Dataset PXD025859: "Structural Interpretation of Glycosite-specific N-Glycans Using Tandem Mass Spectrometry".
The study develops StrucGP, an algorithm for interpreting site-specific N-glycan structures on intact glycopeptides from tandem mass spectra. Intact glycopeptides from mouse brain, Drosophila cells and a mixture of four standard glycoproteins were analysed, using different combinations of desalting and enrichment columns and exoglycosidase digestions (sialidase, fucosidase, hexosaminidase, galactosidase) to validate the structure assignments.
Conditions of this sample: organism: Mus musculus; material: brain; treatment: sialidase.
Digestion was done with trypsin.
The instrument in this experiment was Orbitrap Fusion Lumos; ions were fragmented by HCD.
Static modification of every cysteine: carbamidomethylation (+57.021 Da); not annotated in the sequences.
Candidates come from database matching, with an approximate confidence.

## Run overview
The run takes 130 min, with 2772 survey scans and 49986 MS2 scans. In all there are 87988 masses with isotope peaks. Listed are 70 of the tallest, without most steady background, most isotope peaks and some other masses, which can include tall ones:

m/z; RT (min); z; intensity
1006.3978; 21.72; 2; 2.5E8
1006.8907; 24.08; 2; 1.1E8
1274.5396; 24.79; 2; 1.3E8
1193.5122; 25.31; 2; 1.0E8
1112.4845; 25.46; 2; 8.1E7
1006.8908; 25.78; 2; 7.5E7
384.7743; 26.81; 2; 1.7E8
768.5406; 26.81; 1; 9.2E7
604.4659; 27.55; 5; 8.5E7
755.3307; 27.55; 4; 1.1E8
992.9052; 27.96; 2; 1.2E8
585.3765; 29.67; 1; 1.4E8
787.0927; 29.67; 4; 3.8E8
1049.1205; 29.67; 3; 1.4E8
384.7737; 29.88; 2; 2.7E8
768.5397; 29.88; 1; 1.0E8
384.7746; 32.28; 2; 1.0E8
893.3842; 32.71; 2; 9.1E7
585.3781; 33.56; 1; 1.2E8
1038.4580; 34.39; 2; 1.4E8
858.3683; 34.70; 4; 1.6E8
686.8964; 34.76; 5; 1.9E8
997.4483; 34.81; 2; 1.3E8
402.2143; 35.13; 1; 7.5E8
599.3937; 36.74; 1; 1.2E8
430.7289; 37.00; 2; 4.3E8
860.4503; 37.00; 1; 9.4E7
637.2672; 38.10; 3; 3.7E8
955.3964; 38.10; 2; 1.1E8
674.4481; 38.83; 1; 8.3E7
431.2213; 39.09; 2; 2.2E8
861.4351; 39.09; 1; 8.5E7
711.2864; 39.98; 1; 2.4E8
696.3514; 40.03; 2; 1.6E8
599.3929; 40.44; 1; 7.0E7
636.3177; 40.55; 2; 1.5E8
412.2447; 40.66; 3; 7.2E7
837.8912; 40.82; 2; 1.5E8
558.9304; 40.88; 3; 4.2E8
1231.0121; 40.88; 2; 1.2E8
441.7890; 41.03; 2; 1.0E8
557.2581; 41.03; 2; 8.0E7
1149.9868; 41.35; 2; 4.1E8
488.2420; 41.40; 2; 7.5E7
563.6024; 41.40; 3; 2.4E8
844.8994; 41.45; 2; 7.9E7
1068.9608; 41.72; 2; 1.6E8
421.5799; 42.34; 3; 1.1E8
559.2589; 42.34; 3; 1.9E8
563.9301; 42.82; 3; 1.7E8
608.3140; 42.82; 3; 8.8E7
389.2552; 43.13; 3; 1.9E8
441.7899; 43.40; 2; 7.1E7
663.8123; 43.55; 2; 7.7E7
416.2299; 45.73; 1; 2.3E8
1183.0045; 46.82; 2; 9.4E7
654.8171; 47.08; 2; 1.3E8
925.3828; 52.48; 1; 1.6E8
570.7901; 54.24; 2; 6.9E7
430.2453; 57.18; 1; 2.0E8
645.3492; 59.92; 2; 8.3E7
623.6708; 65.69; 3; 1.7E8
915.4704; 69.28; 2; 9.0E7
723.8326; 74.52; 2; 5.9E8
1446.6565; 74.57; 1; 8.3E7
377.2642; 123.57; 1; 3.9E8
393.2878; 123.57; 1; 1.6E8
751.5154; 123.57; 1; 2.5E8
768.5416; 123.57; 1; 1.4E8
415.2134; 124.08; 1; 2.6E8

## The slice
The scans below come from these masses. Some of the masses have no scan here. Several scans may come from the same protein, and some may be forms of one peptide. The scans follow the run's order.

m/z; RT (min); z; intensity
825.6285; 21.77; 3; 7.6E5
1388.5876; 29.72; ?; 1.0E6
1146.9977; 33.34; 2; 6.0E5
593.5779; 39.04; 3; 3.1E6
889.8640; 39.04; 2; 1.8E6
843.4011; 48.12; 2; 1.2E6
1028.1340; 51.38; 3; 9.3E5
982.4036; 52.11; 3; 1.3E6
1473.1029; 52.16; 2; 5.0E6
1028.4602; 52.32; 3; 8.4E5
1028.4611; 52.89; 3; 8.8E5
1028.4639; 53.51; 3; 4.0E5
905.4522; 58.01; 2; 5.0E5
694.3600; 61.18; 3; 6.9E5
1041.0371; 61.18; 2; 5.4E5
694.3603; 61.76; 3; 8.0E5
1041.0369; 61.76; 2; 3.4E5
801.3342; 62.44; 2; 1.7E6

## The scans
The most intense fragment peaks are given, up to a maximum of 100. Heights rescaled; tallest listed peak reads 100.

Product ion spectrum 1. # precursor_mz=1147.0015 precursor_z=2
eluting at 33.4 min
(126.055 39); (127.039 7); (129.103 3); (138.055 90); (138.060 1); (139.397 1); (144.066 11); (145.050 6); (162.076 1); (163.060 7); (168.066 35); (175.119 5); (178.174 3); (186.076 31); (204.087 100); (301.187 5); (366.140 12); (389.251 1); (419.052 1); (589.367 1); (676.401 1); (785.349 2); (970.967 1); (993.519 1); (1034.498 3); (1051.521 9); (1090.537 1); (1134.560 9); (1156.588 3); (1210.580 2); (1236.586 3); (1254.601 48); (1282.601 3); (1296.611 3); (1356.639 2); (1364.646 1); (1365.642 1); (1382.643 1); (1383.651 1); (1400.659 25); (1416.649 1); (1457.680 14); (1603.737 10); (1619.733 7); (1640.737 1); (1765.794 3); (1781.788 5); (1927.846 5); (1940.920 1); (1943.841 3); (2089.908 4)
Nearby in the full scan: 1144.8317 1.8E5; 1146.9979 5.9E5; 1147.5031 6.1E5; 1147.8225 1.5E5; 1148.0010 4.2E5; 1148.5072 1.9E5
Call: TCNSSLTLR carrying about 1241 Da of N-glycan of unsettled composition
Conf.: 90%
Close rivals: nothing close
Source protein: Metabotropic glutamate receptor 5 (Grm5, Q3UVX5)
Matched peaks: {"oxonium HexNAc": 204.087, "oxonium HexNAc fragment": 138.055, "Y1": 1254.601, "oxonium HexNAc-2H2O": 168.066, "oxonium HexNAc-H2O": 186.076, "Y1+Fuc": 1400.659, "Y2": 1457.680, "oxonium HexHexNAc": 366.140, "oxonium HexNAc fragment": 144.066, "Y2+Fuc": 1603.737, "Y0": 1051.521, "Y3": 1619.733, "Y4": 1781.788, "y1": 175.119, "Y5": 1943.841, "y6": 676.401, "y3": 389.251, "y5": 589.367}

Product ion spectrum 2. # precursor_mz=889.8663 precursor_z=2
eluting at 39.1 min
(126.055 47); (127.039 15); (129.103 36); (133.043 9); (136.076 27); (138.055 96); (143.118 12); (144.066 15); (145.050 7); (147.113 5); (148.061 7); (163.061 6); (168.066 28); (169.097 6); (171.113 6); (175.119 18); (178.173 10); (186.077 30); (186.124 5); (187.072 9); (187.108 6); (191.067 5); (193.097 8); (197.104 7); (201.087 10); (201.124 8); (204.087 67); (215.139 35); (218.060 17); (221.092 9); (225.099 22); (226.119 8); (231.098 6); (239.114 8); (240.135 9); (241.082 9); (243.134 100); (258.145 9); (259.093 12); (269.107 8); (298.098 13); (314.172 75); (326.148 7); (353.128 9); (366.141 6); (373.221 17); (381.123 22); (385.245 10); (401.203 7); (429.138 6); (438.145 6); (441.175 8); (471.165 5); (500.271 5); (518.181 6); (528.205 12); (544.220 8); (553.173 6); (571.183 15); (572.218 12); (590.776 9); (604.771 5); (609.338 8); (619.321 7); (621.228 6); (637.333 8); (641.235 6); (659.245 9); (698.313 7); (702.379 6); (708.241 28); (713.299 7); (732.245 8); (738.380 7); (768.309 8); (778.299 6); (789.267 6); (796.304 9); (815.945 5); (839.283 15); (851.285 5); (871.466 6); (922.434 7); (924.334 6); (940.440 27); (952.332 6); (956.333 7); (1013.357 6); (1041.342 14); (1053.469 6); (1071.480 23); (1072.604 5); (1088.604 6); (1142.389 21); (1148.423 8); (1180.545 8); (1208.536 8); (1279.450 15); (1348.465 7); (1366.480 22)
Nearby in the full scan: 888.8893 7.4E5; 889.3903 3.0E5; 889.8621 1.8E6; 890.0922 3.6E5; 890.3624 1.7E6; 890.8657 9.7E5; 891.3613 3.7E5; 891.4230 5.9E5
Call: LEAVSHTSDMHCGYGD
Conf.: 99%
Close rivals: nothing close
Source protein: Adenylyl cyclase-associated protein 1 (Cap1, P40124)
Matched peaks: {"b2": 243.134, "b3": 314.172, "a2": 215.139, "y6": 708.241, "b9": 940.440, "imm Y": 136.076, "b10": 1071.480, "int CGY": 381.123, "y12": 1366.480, "y10": 1142.389, "y11": 1279.450, "y7": 839.283, "y5": 571.183, "y9": 1041.342, "imm C(cam)": 133.043, "int AVS-18": 240.135, "int AVS": 258.145, "b11": 1208.536, "a11": 1180.545, "a6": 609.338, "int HTSD": 441.175, "b6": 637.333, "b13(2+)": 713.299, "b6-18": 619.321, "b9-18": 922.434, "b7": 738.380, "y12-18": 1348.465, "int SHT": 326.148, "int MHC": 429.138, "b10-18": 1053.469, "int CGYG": 438.145, "int HCGY": 518.181, "y5-18": 553.173, "int SDMH": 471.165, "y2": 191.067, "b11(2+)": 604.771, "b5": 500.271}

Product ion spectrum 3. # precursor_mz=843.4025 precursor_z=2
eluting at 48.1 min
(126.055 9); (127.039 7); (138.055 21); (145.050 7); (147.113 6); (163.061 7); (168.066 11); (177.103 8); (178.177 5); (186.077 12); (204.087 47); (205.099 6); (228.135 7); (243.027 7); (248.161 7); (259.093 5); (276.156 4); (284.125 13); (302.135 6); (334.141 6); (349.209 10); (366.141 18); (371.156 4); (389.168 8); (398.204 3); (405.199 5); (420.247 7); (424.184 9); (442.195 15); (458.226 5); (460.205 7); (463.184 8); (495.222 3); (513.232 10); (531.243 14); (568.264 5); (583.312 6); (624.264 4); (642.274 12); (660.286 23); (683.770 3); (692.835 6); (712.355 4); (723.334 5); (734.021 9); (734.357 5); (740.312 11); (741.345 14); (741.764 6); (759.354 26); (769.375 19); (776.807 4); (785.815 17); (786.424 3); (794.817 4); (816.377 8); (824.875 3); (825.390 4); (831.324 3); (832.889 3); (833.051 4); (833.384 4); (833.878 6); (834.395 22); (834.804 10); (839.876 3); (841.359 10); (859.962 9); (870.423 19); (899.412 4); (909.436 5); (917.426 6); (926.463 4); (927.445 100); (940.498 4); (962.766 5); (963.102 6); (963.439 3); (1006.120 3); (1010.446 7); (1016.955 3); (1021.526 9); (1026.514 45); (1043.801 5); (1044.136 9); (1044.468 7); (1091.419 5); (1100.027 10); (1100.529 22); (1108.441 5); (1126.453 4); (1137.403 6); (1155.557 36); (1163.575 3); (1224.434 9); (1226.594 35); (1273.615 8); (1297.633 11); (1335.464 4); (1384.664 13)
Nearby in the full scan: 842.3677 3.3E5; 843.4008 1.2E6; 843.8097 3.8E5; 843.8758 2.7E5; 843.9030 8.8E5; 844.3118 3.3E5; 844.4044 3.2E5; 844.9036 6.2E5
Call: DSVSAAEVGTGQ(+0.98)YATTK
Conf.: 99%
Close rivals: nothing close
Source protein: Band 4.1-like protein 3 (Epb41l3, Q9WV92)
Matched peaks: {"y9": 927.445, "y10": 1026.514, "y11": 1155.557, "y12": 1226.594, "b8": 759.354, "b7": 660.286, "parent-18(2+)": 834.395, "y7": 769.375, "y8": 870.423, "b5-18": 442.195, "b6": 531.243, "b8-18": 741.345, "b3-18": 284.125, "y14": 1384.664, "b7-18": 642.274, "y13": 1297.633, "y3": 349.209, "b6-18": 513.232, "b4": 389.168, "b9": 816.377, "b5": 460.205, "y2": 248.161, "y4": 420.247, "b10": 917.426, "y5": 583.312, "b3": 302.135, "y1": 147.113, "y14(2+)": 692.835, "y9-18": 909.436, "b4-18": 371.156, "y6": 712.355, "b10-18": 899.412}

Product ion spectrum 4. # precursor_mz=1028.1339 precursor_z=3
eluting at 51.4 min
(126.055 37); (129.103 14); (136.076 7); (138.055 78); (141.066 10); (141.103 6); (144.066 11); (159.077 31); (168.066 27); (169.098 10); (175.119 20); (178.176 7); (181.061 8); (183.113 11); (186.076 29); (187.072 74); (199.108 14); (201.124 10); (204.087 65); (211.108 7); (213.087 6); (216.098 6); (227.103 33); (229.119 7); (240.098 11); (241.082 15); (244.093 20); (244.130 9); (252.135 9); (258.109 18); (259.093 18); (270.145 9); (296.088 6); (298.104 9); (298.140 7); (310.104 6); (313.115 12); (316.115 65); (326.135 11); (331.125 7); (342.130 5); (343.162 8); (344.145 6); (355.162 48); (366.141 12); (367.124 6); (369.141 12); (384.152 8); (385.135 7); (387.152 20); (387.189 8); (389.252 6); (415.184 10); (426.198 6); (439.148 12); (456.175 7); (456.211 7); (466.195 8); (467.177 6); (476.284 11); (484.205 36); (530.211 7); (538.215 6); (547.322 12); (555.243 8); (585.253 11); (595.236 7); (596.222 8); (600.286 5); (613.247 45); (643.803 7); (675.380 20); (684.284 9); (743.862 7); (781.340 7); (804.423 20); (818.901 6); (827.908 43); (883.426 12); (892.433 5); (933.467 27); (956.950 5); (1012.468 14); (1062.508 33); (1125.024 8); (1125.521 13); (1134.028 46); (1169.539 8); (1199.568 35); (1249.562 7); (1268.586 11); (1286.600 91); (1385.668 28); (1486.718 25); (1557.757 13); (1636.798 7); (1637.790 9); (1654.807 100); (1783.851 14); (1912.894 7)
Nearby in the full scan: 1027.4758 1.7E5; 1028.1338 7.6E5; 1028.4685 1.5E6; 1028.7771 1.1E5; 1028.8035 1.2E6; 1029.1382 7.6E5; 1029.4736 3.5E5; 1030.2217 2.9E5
Call: GEEVDQSAPEQEQ(+0.98)PATVSHEEEQASTIR
Conf.: 99%
Close rivals: nothing close
Source protein: Band 4.1-like protein 3 (Epb41l3, Q9WV92)
Matched peaks: {"y15": 1654.807, "y11": 1286.600, "b2": 187.072, "b3": 316.115, "int PEQ": 355.162, "y20(2+)": 1134.028, "int PEQEQ(+0.98)": 613.247, "y15(2+)": 827.908, "int PEQE": 484.205, "y10": 1199.568, "y9": 1062.508, "int PE": 227.103, "a2": 159.077, "y12": 1385.668, "y8": 933.467, "y13": 1486.718, "int EQE": 387.152, "int DQ": 244.093, "y7": 804.423, "y1": 175.119, "y6": 675.380, "int EE": 259.093, "int EQ": 258.109, "int EE-18": 241.082, "int PE-28": 199.108, "y18-17(2+)": 1012.468, "y16": 1783.851, "y20-17(2+)": 1125.521, "y14": 1557.757, "int DQS-18": 313.115, "int EQE-18": 369.141, "y16-18(2+)": 883.426, "y5": 547.322, "int EVD-18": 326.135, "int TV-18": 183.113, "y11-18": 1268.586, "int EQ-18": 240.098, "y4": 476.284, "b4": 415.184, "int TV": 201.124, "int AP": 169.098, "int PAT": 270.145, "b3-18": 298.104, "y15-17": 1637.790, "int PAT-18": 252.135, "a4": 387.189, "y20-18(2+)": 1125.024, "int VDQ": 343.162, "y21(2+)": 1169.539, "int APE": 298.140, "y11(2+)": 643.803, "int DQS": 331.125, "y13(2+)": 743.862, "y15-18": 1636.798, "b5": 530.211, "int EV-18": 211.108, "y17": 1912.894, "int EV": 229.119, "int QS": 216.098, "y15-18(2+)": 818.901, "int EVD": 344.145, "y3": 389.252, "int APEQ": 426.198, "int AP-28": 141.103, "y16(2+)": 892.433, "y17(2+)": 956.950, "y10(2+)": 600.286}

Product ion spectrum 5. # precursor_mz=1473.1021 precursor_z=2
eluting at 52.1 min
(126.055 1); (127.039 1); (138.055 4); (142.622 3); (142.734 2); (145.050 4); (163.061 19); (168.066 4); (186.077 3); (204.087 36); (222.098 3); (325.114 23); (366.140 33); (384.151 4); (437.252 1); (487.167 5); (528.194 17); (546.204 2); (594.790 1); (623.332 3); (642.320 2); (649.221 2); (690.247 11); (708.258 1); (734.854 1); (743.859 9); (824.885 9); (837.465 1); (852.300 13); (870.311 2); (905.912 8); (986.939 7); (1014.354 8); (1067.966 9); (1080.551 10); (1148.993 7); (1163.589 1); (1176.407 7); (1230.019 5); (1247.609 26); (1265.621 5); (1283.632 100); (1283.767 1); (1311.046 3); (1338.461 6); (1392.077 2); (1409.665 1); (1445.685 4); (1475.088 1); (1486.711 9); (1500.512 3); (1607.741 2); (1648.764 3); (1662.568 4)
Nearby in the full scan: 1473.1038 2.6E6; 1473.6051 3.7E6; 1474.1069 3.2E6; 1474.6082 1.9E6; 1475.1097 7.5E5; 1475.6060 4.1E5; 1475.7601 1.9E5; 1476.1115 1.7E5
Call: N(+1864.63)ETIWYVR
Conf.: 90%
Close rivals: nothing close
Source protein: V-type proton ATPase subunit e 2 (Atp6v0e2, Q91XE7)
Matched peaks: {"Y1": 1283.632, "oxonium HexNAc": 204.087, "oxonium HexHexNAc": 366.140, "oxonium Hex2HexNAc": 528.194, "Y0": 1080.551, "Y3(2+)": 824.885, "Y2": 1486.711, "Y2(2+)": 743.859, "Y4(2+)": 905.912, "Y5(2+)": 986.939, "oxonium HexNAc-2H2O": 168.066, "oxonium HexNAc fragment": 138.055, "Y3": 1648.764, "y4": 623.332, "oxonium HexNAc-H2O": 186.077, "Y1(2+)": 642.320, "y3": 437.252, "y6": 837.465}

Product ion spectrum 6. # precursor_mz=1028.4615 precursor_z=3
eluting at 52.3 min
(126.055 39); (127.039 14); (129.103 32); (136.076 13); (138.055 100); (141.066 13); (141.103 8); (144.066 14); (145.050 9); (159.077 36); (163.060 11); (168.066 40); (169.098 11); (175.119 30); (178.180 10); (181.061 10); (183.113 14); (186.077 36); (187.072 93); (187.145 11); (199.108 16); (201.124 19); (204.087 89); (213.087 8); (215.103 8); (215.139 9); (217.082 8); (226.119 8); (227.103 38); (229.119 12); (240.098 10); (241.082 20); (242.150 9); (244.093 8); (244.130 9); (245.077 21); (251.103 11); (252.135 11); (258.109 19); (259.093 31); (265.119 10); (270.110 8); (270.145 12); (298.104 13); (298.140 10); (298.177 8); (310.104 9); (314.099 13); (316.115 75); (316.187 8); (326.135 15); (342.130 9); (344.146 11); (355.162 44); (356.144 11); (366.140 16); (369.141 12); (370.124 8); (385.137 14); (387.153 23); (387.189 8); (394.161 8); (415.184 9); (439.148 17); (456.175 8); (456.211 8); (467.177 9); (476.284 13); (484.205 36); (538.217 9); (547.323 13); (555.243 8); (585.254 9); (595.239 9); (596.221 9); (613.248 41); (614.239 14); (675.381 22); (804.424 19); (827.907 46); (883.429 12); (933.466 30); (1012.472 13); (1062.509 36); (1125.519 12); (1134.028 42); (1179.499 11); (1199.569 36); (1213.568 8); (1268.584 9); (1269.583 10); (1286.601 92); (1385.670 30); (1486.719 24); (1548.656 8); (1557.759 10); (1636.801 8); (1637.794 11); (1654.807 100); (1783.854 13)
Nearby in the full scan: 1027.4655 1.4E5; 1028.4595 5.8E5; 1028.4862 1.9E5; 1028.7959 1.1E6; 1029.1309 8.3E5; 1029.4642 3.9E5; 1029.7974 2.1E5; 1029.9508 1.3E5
Compared with scan 4, this peptide measures about 0.98 Da heavier. The peaks in common include that scan's y11, y12, y13, y14, y15, y15(2+), y16 and y20(2+).
Call: GEEVDQ(+0.98)SAPEQEQ(+0.98)PATVSHEEEQASTIR
Conf.: 60%
Close rivals: GEEVDQSAPEQEQ(+0.98)PATVSHEEEQASTIR with an M+1 precursor, 15%; GEEVDQ(+0.98)SAPEQ(+0.98)EQPATVSHEEEQASTIR, 15%
Source protein: Band 4.1-like protein 3 (Epb41l3, Q9WV92)
Matched peaks (first sequence): {"y15": 1654.807, "b2": 187.072, "y11": 1286.601, "b3": 316.115, "y15(2+)": 827.907, "int PEQ": 355.162, "y20(2+)": 1134.028, "int PEQEQ(+0.98)": 613.248, "int PE": 227.103, "y9": 1062.509, "int PEQE": 484.205, "y10": 1199.569, "a2": 159.077, "int EE": 259.093, "y8": 933.466, "y1": 175.119, "y12": 1385.670, "y13": 1486.719, "int EQE": 387.153, "y6": 675.381, "int DQ(+0.98)": 245.077, "int EE-18": 241.082, "y7": 804.424, "int TV": 201.124, "int EQ": 258.109, "int PE-28": 199.108, "int EVD-18": 326.135, "int TV-18": 183.113, "b3-18": 298.104, "y18-17(2+)": 1012.472, "y4": 476.284, "y5": 547.323, "y16": 1783.854, "y16-18(2+)": 883.429, "y20-17(2+)": 1125.519, "int EV": 229.119, "int EQE-18": 369.141, "int PAT": 270.145, "int PAT-18": 252.135, "int EVD": 344.146, "int EQ(+0.98)P": 356.144, "int TI-28": 187.145, "int AP": 169.098, "y15-17": 1637.794, "int EQ-18": 240.098, "y14": 1557.759, "y11-17": 1269.583, "int APE": 298.140, "b4": 415.184, "int TI": 215.139, "y11-18": 1268.584, "int Q(+0.98)S": 217.082, "a4": 387.189, "int AP-28": 141.103, "int VD": 215.103, "y15-18": 1636.801}

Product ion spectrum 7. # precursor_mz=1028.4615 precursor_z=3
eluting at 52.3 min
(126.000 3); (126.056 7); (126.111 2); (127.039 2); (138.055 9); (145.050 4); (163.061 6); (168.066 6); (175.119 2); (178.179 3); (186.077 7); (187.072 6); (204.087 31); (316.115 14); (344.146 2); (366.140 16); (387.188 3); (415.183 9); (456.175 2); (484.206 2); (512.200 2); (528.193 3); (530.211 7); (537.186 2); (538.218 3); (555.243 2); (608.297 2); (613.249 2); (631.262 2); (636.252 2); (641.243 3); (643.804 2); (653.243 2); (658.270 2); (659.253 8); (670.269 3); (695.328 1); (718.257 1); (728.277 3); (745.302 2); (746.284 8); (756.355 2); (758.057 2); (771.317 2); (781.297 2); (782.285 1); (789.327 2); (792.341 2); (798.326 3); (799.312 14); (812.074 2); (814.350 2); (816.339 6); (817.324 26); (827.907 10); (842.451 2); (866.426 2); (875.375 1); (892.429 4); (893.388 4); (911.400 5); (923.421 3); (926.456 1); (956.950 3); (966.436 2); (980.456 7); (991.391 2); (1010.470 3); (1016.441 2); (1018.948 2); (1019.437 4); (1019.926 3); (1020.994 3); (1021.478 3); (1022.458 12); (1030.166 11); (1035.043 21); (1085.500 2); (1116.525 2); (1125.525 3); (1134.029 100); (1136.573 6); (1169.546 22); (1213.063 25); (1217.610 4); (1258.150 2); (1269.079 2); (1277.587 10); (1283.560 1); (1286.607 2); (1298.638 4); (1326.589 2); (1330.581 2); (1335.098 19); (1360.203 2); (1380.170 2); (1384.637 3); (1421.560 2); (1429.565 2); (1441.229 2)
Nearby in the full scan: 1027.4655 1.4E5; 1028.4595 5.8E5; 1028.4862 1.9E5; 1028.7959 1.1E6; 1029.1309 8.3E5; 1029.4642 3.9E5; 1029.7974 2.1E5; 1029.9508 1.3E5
Relative to scan 4, this peptide measures about 0.98 Da heavier. Recurring here: scan 4's y1, y11, y11(2+), y15(2+), y16(2+), y17(2+), y20(2+) and y21(2+).
Call: GEEVDQ(+0.98)SAPEQEQ(+0.98)PATVSHEEEQASTIR
Conf.: 98%
Close rivals: nothing close
Source protein: Band 4.1-like protein 3 (Epb41l3, Q9WV92)
Matched peaks: {"y20(2+)": 1134.029, "b8": 817.324, "y22(2+)": 1213.063, "y21(2+)": 1169.546, "y24(2+)": 1335.098, "b8-18": 799.312, "b3": 316.115, "parent-18(3+)": 1022.458, "y23(2+)": 1277.587, "y15(2+)": 827.907, "b4": 415.183, "b6": 659.253, "b7": 746.284, "b5": 530.211, "b2": 187.072, "y16(2+)": 892.429, "y17(2+)": 956.950, "b6-18": 641.243, "b7-18": 728.277, "a4": 387.188, "y25(2+)": 1384.637, "y25(3+)": 923.421, "y26(3+)": 966.436, "int PEQEQ(+0.98)": 613.249, "b13": 1429.565, "y23-17(2+)": 1269.079, "y19(2+)": 1085.500, "a6": 631.262, "b5-18": 512.200, "y11(2+)": 643.804, "y1": 175.119, "y11": 1286.607, "a8": 789.327, "int EVD": 344.146, "int PEQE": 484.206, "y24-17(2+)": 1326.589}

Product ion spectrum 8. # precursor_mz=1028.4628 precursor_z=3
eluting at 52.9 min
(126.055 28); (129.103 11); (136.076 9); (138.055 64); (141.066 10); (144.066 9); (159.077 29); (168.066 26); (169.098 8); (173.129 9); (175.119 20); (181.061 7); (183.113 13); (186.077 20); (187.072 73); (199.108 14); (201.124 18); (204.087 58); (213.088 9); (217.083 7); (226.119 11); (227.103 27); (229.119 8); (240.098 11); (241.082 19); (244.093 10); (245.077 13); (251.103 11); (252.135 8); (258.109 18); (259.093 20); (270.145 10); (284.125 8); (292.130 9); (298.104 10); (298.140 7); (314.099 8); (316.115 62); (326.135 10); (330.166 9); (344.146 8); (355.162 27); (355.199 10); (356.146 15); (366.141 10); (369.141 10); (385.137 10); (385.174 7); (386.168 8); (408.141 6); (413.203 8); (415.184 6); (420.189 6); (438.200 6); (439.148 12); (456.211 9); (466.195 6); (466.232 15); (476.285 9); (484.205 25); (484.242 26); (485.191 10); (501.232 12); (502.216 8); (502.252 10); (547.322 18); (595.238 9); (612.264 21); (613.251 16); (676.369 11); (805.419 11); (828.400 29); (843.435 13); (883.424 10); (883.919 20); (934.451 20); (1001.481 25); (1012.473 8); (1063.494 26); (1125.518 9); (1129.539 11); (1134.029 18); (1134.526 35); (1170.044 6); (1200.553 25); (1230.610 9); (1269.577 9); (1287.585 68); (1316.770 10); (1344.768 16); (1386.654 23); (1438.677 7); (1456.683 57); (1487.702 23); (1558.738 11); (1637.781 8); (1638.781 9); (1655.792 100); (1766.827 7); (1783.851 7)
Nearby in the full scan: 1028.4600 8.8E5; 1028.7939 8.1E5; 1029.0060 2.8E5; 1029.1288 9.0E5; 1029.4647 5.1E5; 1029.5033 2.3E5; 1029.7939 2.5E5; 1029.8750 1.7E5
The same precursor as scan 7. A modification may sit on another residue here, which would move the fragments between the two sites. Recurring here: that scan's b2, b3, b4 and y1.
Call: GEEVDQSAPEQ(+0.98)EQPATVSHEEEQ(+0.98)ASTIR
Conf.: 55%
Close rivals: GEEVDQ(+0.98)SAPEQEQPATVSHEEEQ(+0.98)ASTIR, 20%; GEEVDQSAPEQEQPATVSHEEEQ(+0.98)ASTIR with an M+1 precursor, 10%; GEEVDQSAPEQEQ(+0.98)PATVSHEEEQ(+0.98)ASTIR, 10%
Source protein: Band 4.1-like protein 3 (Epb41l3, Q9WV92)
Matched peaks (first sequence): {"y15": 1655.792, "b2": 187.072, "y11": 1287.585, "b3": 316.115, "y20(2+)": 1134.526, "y15(2+)": 828.400, "a2": 159.077, "int EQP": 355.162, "int PE": 227.103, "y9": 1063.494, "y10": 1200.553, "int Q(+0.98)EQP": 484.205, "y12": 1386.654, "y13": 1487.702, "int EE": 259.093, "y16-17(2+)": 883.919, "y8": 934.451, "y1": 175.119, "int EE-18": 241.082, "int TV": 201.124, "int EQ": 258.109, "y5": 547.322, "int PEQ(+0.98)EQ": 613.251, "int PEQ(+0.98)": 356.146, "int PE-28": 199.108, "int TV-18": 183.113, "y14": 1558.738, "int QP": 226.119, "int EQ-18": 240.098, "y6": 676.369, "b3-18": 298.104, "int PEQ(+0.98)E": 485.191, "int EVD-18": 326.135, "int PAT": 270.145, "int DQ": 244.093, "y16-18(2+)": 883.424, "y11-18": 1269.577, "y15-18 isotope": 1638.781, "y20-18(2+)": 1125.518, "int TV-28": 173.129, "y4": 476.285, "int EV": 229.119, "int EVD": 344.146, "int PAT-18": 252.135, "y15-18": 1637.781, "y18-18(2+)": 1012.473, "int AP": 169.098, "y16-17": 1766.827, "int SAPE": 385.174, "y16": 1783.851, "int APE": 298.140, "b4": 415.184, "y21(2+)": 1170.044}

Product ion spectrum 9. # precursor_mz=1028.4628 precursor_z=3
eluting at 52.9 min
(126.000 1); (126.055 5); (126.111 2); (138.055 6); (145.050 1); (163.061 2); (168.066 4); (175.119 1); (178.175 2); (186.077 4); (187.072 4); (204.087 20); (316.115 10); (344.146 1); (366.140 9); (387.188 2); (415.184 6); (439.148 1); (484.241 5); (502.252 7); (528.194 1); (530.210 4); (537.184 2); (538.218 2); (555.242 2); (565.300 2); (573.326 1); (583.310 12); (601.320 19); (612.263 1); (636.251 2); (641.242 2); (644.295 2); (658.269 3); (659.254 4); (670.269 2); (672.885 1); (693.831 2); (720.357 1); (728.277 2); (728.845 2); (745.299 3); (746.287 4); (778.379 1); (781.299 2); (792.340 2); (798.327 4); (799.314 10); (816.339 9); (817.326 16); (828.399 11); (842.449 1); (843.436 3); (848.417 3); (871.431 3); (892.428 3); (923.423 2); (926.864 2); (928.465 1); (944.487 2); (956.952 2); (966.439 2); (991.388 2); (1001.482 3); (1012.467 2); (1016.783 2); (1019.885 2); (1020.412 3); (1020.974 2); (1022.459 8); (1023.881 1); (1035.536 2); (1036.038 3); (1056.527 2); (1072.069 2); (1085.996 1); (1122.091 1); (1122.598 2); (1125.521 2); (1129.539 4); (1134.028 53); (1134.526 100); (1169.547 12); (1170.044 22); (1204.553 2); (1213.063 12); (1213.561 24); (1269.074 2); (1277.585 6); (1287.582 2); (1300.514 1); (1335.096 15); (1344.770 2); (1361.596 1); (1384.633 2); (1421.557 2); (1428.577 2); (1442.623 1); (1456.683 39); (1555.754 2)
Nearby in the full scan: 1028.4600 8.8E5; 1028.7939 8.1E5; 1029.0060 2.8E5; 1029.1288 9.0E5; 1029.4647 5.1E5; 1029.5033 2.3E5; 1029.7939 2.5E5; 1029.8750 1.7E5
Same precursor as scan 7. A modification may sit on another residue here, which would move the fragments between the two sites. Shared peaks include scan 7's y20(2+), y21(2+), y22(2+), y23(2+), y24(2+), y25(2+), y25(3+) and y26(3+).
Call: GEEVDQ(+0.98)SAPEQEQPATVSHEEEQ(+0.98)ASTIR
Conf.: 75%
Close rivals: GEEVDQSAPEQ(+0.98)EQPATVSHEEEQ(+0.98)ASTIR, 20%
Source protein: Band 4.1-like protein 3 (Epb41l3, Q9WV92)
Matched peaks (first sequence): {"y20(2+) isotope": 1134.526, "y20(2+)": 1134.028, "y22(2+) isotope": 1213.561, "y21(2+) isotope": 1170.044, "b8": 817.326, "y24(2+)": 1335.096, "y21(2+)": 1169.547, "y22(2+)": 1213.063, "y15(2+)": 828.399, "b3": 316.115, "b8-18": 799.314, "parent-18(3+)": 1022.459, "b4": 415.184, "y23(2+)": 1277.585, "b2": 187.072, "b6": 659.254, "b7": 746.287, "b5": 530.210, "y16(2+)": 892.428, "b13": 1428.577, "a4": 387.188, "y20-17(2+)": 1125.521, "y17(2+)": 956.952, "y26(3+)": 966.439, "y11": 1287.582, "y25(2+)": 1384.633, "y23-17(2+)": 1269.074, "y11(2+)": 644.295, "y18(2+)": 1020.974, "b7-18": 728.277, "y18-17(2+)": 1012.467, "y12(2+)": 693.831, "b6-18": 641.242, "y22-17(2+)": 1204.553, "y25(3+)": 923.423, "y1": 175.119, "int EVD": 344.146, "b12": 1300.514, "int PEQEQ": 612.263}

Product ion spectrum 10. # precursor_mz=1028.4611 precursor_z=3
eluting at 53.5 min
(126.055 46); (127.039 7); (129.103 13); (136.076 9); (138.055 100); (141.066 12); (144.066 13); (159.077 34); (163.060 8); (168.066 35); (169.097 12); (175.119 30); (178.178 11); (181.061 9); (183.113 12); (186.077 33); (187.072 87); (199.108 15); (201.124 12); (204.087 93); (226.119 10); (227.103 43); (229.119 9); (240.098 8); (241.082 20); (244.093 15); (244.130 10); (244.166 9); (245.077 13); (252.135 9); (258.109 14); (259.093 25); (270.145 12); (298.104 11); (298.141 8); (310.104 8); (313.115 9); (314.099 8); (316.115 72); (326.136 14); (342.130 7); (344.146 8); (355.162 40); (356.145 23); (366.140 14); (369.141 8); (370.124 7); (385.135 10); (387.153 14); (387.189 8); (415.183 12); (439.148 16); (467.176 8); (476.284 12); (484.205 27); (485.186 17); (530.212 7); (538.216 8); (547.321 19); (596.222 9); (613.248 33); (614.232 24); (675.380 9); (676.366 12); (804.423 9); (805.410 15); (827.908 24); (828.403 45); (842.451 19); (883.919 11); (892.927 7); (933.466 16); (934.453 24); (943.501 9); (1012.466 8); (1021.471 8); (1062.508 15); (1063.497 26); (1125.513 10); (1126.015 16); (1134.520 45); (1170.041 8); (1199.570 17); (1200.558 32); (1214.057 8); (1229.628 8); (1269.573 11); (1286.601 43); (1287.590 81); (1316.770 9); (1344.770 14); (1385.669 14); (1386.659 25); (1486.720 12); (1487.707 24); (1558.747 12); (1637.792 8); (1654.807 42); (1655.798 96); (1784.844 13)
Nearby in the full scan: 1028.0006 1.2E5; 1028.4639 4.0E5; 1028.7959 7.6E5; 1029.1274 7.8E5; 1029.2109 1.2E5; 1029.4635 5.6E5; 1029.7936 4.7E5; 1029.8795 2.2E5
The same precursor as scan 7. A modification may sit on another residue here, which would move the fragments between the two sites. The peaks in common include that scan's b2, b3, b4, b5 and y1.
Call: GEEVDQSAPEQEQ(+0.98)PATVSHEEEQ(+0.98)ASTIR
Conf.: 95%
Close rivals: nothing close
Source protein: Band 4.1-like protein 3 (Epb41l3, Q9WV92)
Matched peaks: {"y15": 1655.798, "b2": 187.072, "y11": 1287.590, "b3": 316.115, "y20(2+)": 1134.520, "y15(2+)": 828.403, "int PE": 227.103, "int PEQ": 355.162, "a2": 159.077, "int PEQEQ(+0.98)": 613.248, "y10": 1200.558, "y1": 175.119, "int PEQE": 484.205, "y9": 1063.497, "int EE": 259.093, "y12": 1386.659, "y8": 934.453, "y13": 1487.707, "int EQ(+0.98)P": 356.145, "int EE-18": 241.082, "y5": 547.321, "y20-17(2+)": 1126.015, "int PE-28": 199.108, "int DQ": 244.093, "y7": 805.410, "int EVD-18": 326.136, "int EQE": 387.153, "int EQ": 258.109, "y16": 1784.844, "b4": 415.183, "y14": 1558.747, "int TV-18": 183.113, "y4": 476.284, "int TV": 201.124, "y6": 676.366, "int PAT": 270.145, "int AP": 169.097, "y11-18": 1269.573, "b3-18": 298.104, "y16-18(2+)": 883.919, "y20-18(2+)": 1125.513, "int PAT-18": 252.135, "int EV": 229.119, "y21(2+)": 1170.041, "int EVD": 344.146, "int EQ-18": 240.098, "y15-18": 1637.792, "y18(2+)": 1021.471, "y18-18(2+)": 1012.466, "int APE": 298.141, "a4": 387.189, "int EQE-18": 369.141, "b5": 530.212, "y16(2+)": 892.927}

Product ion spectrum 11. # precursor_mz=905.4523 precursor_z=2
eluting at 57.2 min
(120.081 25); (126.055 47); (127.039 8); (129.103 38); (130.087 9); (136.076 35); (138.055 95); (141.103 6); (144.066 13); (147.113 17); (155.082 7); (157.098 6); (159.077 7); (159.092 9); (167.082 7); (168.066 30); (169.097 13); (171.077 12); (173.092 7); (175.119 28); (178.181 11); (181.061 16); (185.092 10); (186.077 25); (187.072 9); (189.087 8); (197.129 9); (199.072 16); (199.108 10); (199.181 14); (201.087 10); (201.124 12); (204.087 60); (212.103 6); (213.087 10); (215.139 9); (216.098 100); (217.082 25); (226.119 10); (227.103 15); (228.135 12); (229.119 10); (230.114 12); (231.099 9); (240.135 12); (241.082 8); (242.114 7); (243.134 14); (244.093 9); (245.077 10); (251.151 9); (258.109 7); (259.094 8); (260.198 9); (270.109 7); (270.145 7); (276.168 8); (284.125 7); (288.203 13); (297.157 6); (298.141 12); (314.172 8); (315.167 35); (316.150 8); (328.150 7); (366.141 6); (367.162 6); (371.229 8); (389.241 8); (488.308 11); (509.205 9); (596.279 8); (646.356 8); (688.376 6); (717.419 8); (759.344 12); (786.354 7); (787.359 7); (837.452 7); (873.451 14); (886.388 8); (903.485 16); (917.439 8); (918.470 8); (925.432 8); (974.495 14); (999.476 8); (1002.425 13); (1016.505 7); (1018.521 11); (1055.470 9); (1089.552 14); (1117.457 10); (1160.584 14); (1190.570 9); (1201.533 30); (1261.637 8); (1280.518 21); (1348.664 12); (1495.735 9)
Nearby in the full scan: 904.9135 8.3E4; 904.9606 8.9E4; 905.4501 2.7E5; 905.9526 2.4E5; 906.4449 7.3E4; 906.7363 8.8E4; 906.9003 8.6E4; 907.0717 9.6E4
Call: SQVFSTAADGQ(+0.98)TQVEIK
Conf.: 90%
Close rivals: SQVFSTAADGQTQ(+0.98)VEIK, 5%
Source protein: Stress-70 protein, mitochondrial (Hspa9, P38647)
Matched peaks (first sequence): {"b2": 216.098, "y1-18": 129.103, "b3": 315.167, "imm F": 120.081, "y1": 147.113, "y8": 903.485, "b2-17": 199.072, "y10": 1089.552, "y11": 1160.584, "b3-17": 298.141, "y13": 1348.664, "y4": 488.308, "y9": 1018.521, "int ADG": 244.093, "y2": 260.198, "y14": 1495.735, "y1-17": 130.087, "y3-18": 371.229, "y12": 1261.637, "y6": 717.419, "y3": 389.241, "int AAD": 258.109, "b3-18": 297.157}

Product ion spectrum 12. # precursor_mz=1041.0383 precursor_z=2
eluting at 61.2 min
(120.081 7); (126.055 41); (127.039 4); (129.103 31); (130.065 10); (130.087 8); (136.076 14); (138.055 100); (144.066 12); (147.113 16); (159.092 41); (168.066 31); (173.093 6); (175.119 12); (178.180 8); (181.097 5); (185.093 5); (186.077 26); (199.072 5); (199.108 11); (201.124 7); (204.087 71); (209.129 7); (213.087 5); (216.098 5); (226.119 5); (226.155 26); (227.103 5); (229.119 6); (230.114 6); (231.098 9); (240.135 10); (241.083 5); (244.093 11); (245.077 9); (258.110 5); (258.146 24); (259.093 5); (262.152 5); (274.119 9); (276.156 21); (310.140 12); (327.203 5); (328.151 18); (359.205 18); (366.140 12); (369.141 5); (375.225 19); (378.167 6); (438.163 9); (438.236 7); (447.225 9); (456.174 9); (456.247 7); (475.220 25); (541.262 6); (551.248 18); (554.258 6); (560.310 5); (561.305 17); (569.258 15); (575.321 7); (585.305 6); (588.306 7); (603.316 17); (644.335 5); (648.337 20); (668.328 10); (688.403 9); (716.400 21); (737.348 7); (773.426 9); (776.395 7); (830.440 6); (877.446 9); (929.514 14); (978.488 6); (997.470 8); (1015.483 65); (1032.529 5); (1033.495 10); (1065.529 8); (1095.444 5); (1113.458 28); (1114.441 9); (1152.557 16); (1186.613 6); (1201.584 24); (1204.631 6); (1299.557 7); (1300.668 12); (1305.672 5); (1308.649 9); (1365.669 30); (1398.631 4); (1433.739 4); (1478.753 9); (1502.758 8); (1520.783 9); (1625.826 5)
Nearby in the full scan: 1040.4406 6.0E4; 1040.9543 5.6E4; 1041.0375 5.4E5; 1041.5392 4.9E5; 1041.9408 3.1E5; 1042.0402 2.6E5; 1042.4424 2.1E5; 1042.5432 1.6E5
Call: KPTEFIGGVSSTTQSWVQ(+0.98)K
Conf.: 99%
Close rivals: nothing close
Source protein: Band 4.1-like protein 3 (Epb41l3, Q9WV92)
Matched peaks: {"imm W": 159.092, "y1-18": 129.103, "y13": 1365.669, "b2": 226.155, "int PTEF": 475.220, "y2-18": 258.146, "b6": 716.400, "y2": 276.156, "y5": 648.337, "y3": 375.225, "int PTE": 328.151, "y4": 561.305, "b5": 603.316, "y10": 1152.557, "y1": 147.113, "b9": 929.514, "int PTE-18": 310.140, "b7": 773.426, "y14": 1478.753, "y12": 1308.649, "a6": 688.403, "y7": 877.446, "int EFIG": 447.225, "y9": 1065.529, "y1-17": 130.087, "b15-18": 1502.758, "int PTEFI": 588.306, "b2-17": 209.129, "a5": 575.321, "b4": 456.247, "b4-18": 438.236, "imm F": 120.081, "y6": 776.395, "b5-18": 585.305, "y8": 978.488, "b8": 830.440, "int TEF": 378.167, "b12-18": 1186.613, "b12": 1204.631, "b13": 1305.672, "parent-17(2+)": 1032.529, "b3": 327.203, "y15": 1625.826, "b13-18(2+)": 644.335, "b14": 1433.739}

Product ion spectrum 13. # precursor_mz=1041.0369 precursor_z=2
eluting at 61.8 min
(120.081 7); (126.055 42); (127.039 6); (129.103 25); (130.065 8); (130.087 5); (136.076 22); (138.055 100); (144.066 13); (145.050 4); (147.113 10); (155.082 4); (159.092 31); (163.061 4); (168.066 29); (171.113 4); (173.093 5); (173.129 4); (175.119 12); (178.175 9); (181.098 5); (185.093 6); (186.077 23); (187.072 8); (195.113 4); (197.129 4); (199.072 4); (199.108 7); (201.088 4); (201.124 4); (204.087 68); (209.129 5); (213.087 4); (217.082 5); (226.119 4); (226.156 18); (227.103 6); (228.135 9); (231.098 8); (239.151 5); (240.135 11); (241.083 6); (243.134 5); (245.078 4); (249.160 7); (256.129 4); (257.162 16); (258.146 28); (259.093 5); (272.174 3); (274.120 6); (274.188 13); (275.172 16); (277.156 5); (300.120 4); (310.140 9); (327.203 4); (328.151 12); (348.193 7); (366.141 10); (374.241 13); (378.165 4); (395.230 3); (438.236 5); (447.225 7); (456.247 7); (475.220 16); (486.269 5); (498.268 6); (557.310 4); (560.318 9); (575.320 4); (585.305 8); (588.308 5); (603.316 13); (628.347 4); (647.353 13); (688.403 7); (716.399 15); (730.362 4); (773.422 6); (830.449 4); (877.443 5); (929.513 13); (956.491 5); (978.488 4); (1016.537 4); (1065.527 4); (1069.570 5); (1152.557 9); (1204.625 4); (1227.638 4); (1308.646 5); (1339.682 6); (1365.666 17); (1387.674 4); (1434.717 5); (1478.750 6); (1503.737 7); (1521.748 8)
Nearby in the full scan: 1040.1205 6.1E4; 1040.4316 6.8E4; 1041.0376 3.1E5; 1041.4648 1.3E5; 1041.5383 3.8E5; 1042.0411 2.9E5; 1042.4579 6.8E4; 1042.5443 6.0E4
The same precursor as scan 12. A modification may sit on another residue here, which would move the fragments between the two sites. The peaks in common include scan 12's y1, y7, y8, y9, y10, y12, y13 and y14.
Call: KPTEFIGGVSSTTQ(+0.98)SWVQK
Conf.: 98%
Close rivals: nothing close
Source protein: Band 4.1-like protein 3 (Epb41l3, Q9WV92)
Matched peaks: {"imm W": 159.092, "y2-17": 258.146, "y1-18": 129.103, "b2": 226.156, "y13": 1365.666, "y2-18": 257.162, "y2": 275.172, "int PTEF": 475.220, "b6": 716.399, "y5": 647.353, "y3": 374.241, "b5": 603.316, "b9": 929.513, "int PTE": 328.151, "y1": 147.113, "y4": 560.318, "int IGG": 228.135, "int PTE-18": 310.140, "y10": 1152.557, "b15": 1521.748, "b5-18": 585.305, "b15-18": 1503.737, "b4": 456.247, "imm F": 120.081, "a6": 688.403, "int EFIG": 447.225, "y14": 1478.750, "b7": 773.422, "y1-17": 130.087, "b14": 1434.717, "b4-18": 438.236, "int PTEFI": 588.308, "b2-17": 209.129, "y12": 1308.646, "y7": 877.443, "b3": 327.203, "b10": 1016.537, "y9": 1065.527, "int TEF": 378.165, "b12": 1204.625, "a5": 575.320, "b8": 830.449, "y8": 978.488}

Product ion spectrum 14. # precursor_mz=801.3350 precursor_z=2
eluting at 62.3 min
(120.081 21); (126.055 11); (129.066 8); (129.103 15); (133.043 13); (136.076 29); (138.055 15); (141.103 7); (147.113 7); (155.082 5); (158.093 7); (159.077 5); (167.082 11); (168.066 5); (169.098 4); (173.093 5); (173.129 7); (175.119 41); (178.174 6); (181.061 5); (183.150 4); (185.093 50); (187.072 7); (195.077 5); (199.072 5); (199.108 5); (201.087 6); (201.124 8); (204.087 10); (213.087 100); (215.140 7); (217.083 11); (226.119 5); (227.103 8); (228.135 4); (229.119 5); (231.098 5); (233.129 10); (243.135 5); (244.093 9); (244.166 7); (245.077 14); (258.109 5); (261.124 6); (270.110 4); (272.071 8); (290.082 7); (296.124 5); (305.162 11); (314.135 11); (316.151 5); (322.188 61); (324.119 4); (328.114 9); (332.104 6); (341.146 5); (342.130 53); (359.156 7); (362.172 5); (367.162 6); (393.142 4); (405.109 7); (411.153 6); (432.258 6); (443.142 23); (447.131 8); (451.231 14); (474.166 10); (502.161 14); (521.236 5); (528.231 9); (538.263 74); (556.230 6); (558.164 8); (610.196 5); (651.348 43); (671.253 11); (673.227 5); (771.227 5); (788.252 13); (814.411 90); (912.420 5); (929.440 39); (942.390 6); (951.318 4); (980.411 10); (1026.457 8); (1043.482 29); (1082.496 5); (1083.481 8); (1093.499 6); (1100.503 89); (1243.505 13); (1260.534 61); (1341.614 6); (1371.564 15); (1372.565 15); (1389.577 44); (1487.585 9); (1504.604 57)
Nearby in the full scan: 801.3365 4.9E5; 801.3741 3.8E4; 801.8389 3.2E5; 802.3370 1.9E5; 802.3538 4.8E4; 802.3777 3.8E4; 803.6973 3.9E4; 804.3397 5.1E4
Call: PDECGNDYISEFR
Conf.: 99%
Close rivals: nothing close
Source protein: Band 4.1-like protein 3 (Epb41l3, Q9WV92)
Matched peaks: {"b2": 213.087, "y6": 814.411, "y9": 1100.503, "y4": 538.263, "y2": 322.188, "y10": 1260.534, "y12": 1504.604, "b3": 342.130, "a2": 185.093, "y11": 1389.577, "y5": 651.348, "y1": 175.119, "y7": 929.440, "y8": 1043.482, "imm Y": 136.076, "imm F": 120.081, "y11-18 isotope": 1372.565, "y11-18": 1371.564, "int DE": 245.077, "y3": 451.231, "b4": 502.161, "b7": 788.252, "y10-17": 1243.505, "imm C(cam)": 133.043, "y2-17": 305.162, "int SE": 217.083, "a3": 314.135, "a4": 474.166, "y12-17": 1487.585, "y9-17": 1083.481, "int CGND": 447.131, "int IS": 201.124, "int EC-18": 272.071, "y8-17": 1026.457, "int EC": 290.082, "int DEC": 405.109, "int IS-28": 173.129, "y1-17": 158.093, "int CGN": 332.104, "y4-17": 521.236, "b7-17": 771.227, "b6": 673.227, "b2-18": 195.077, "y7-17": 912.420, "int SE-18": 199.072, "y9-18": 1082.496, "b8": 951.318, "b3-18": 324.119, "int NDY": 393.142}

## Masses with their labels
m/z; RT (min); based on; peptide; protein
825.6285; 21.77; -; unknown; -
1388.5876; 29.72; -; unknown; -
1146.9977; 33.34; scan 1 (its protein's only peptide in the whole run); TCNSSLTLR with an N-glycan of about 1241 Da, composition not settled; Grm5 (rests on one peptide)
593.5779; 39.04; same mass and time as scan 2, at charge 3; LEAVSHTSDMHCGYGD; Cap1
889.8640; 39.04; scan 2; LEAVSHTSDMHCGYGD; Cap1
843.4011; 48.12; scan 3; DSVSAAEVGTGQ(+0.98)YATTK; Epb41l3
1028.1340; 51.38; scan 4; GEEVDQSAPEQEQ(+0.98)PATVSHEEEQASTIR; Epb41l3
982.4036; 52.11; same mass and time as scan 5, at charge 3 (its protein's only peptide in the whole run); N(+1864.63)ETIWYVR; Atp6v0e2 (rests on one peptide)
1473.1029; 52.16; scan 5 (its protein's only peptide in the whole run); N(+1864.63)ETIWYVR; Atp6v0e2 (rests on one peptide)
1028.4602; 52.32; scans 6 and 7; GEEVDQ(+0.98)SAPEQEQ(+0.98)PATVSHEEEQASTIR; Epb41l3
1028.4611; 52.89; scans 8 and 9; GEEVDQ(+0.98)SAPEQEQPATVSHEEEQ(+0.98)ASTIR (site uncertain); Epb41l3
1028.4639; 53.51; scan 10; GEEVDQSAPEQEQ(+0.98)PATVSHEEEQ(+0.98)ASTIR; Epb41l3
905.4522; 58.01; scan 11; SQVFSTAADGQ(+0.98)TQVEIK (site uncertain); Hspa9
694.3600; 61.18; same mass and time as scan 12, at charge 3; KPTEFIGGVSSTTQSWVQ(+0.98)K; Epb41l3
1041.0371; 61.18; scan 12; KPTEFIGGVSSTTQSWVQ(+0.98)K; Epb41l3
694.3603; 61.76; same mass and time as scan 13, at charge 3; KPTEFIGGVSSTTQ(+0.98)SWVQK; Epb41l3
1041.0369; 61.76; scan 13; KPTEFIGGVSSTTQ(+0.98)SWVQK; Epb41l3
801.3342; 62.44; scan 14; PDECGNDYISEFR; Epb41l3

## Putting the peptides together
- Scans 3, 4, 6, 7, 8, 9, 10, 12, 13 and 14: 4 peptides of Band 4.1-like protein 3 (Epb41l3, Q9WV92). These scans cover residues 250-262, 467-483, 646-664 and 750-777 of its 929 residues.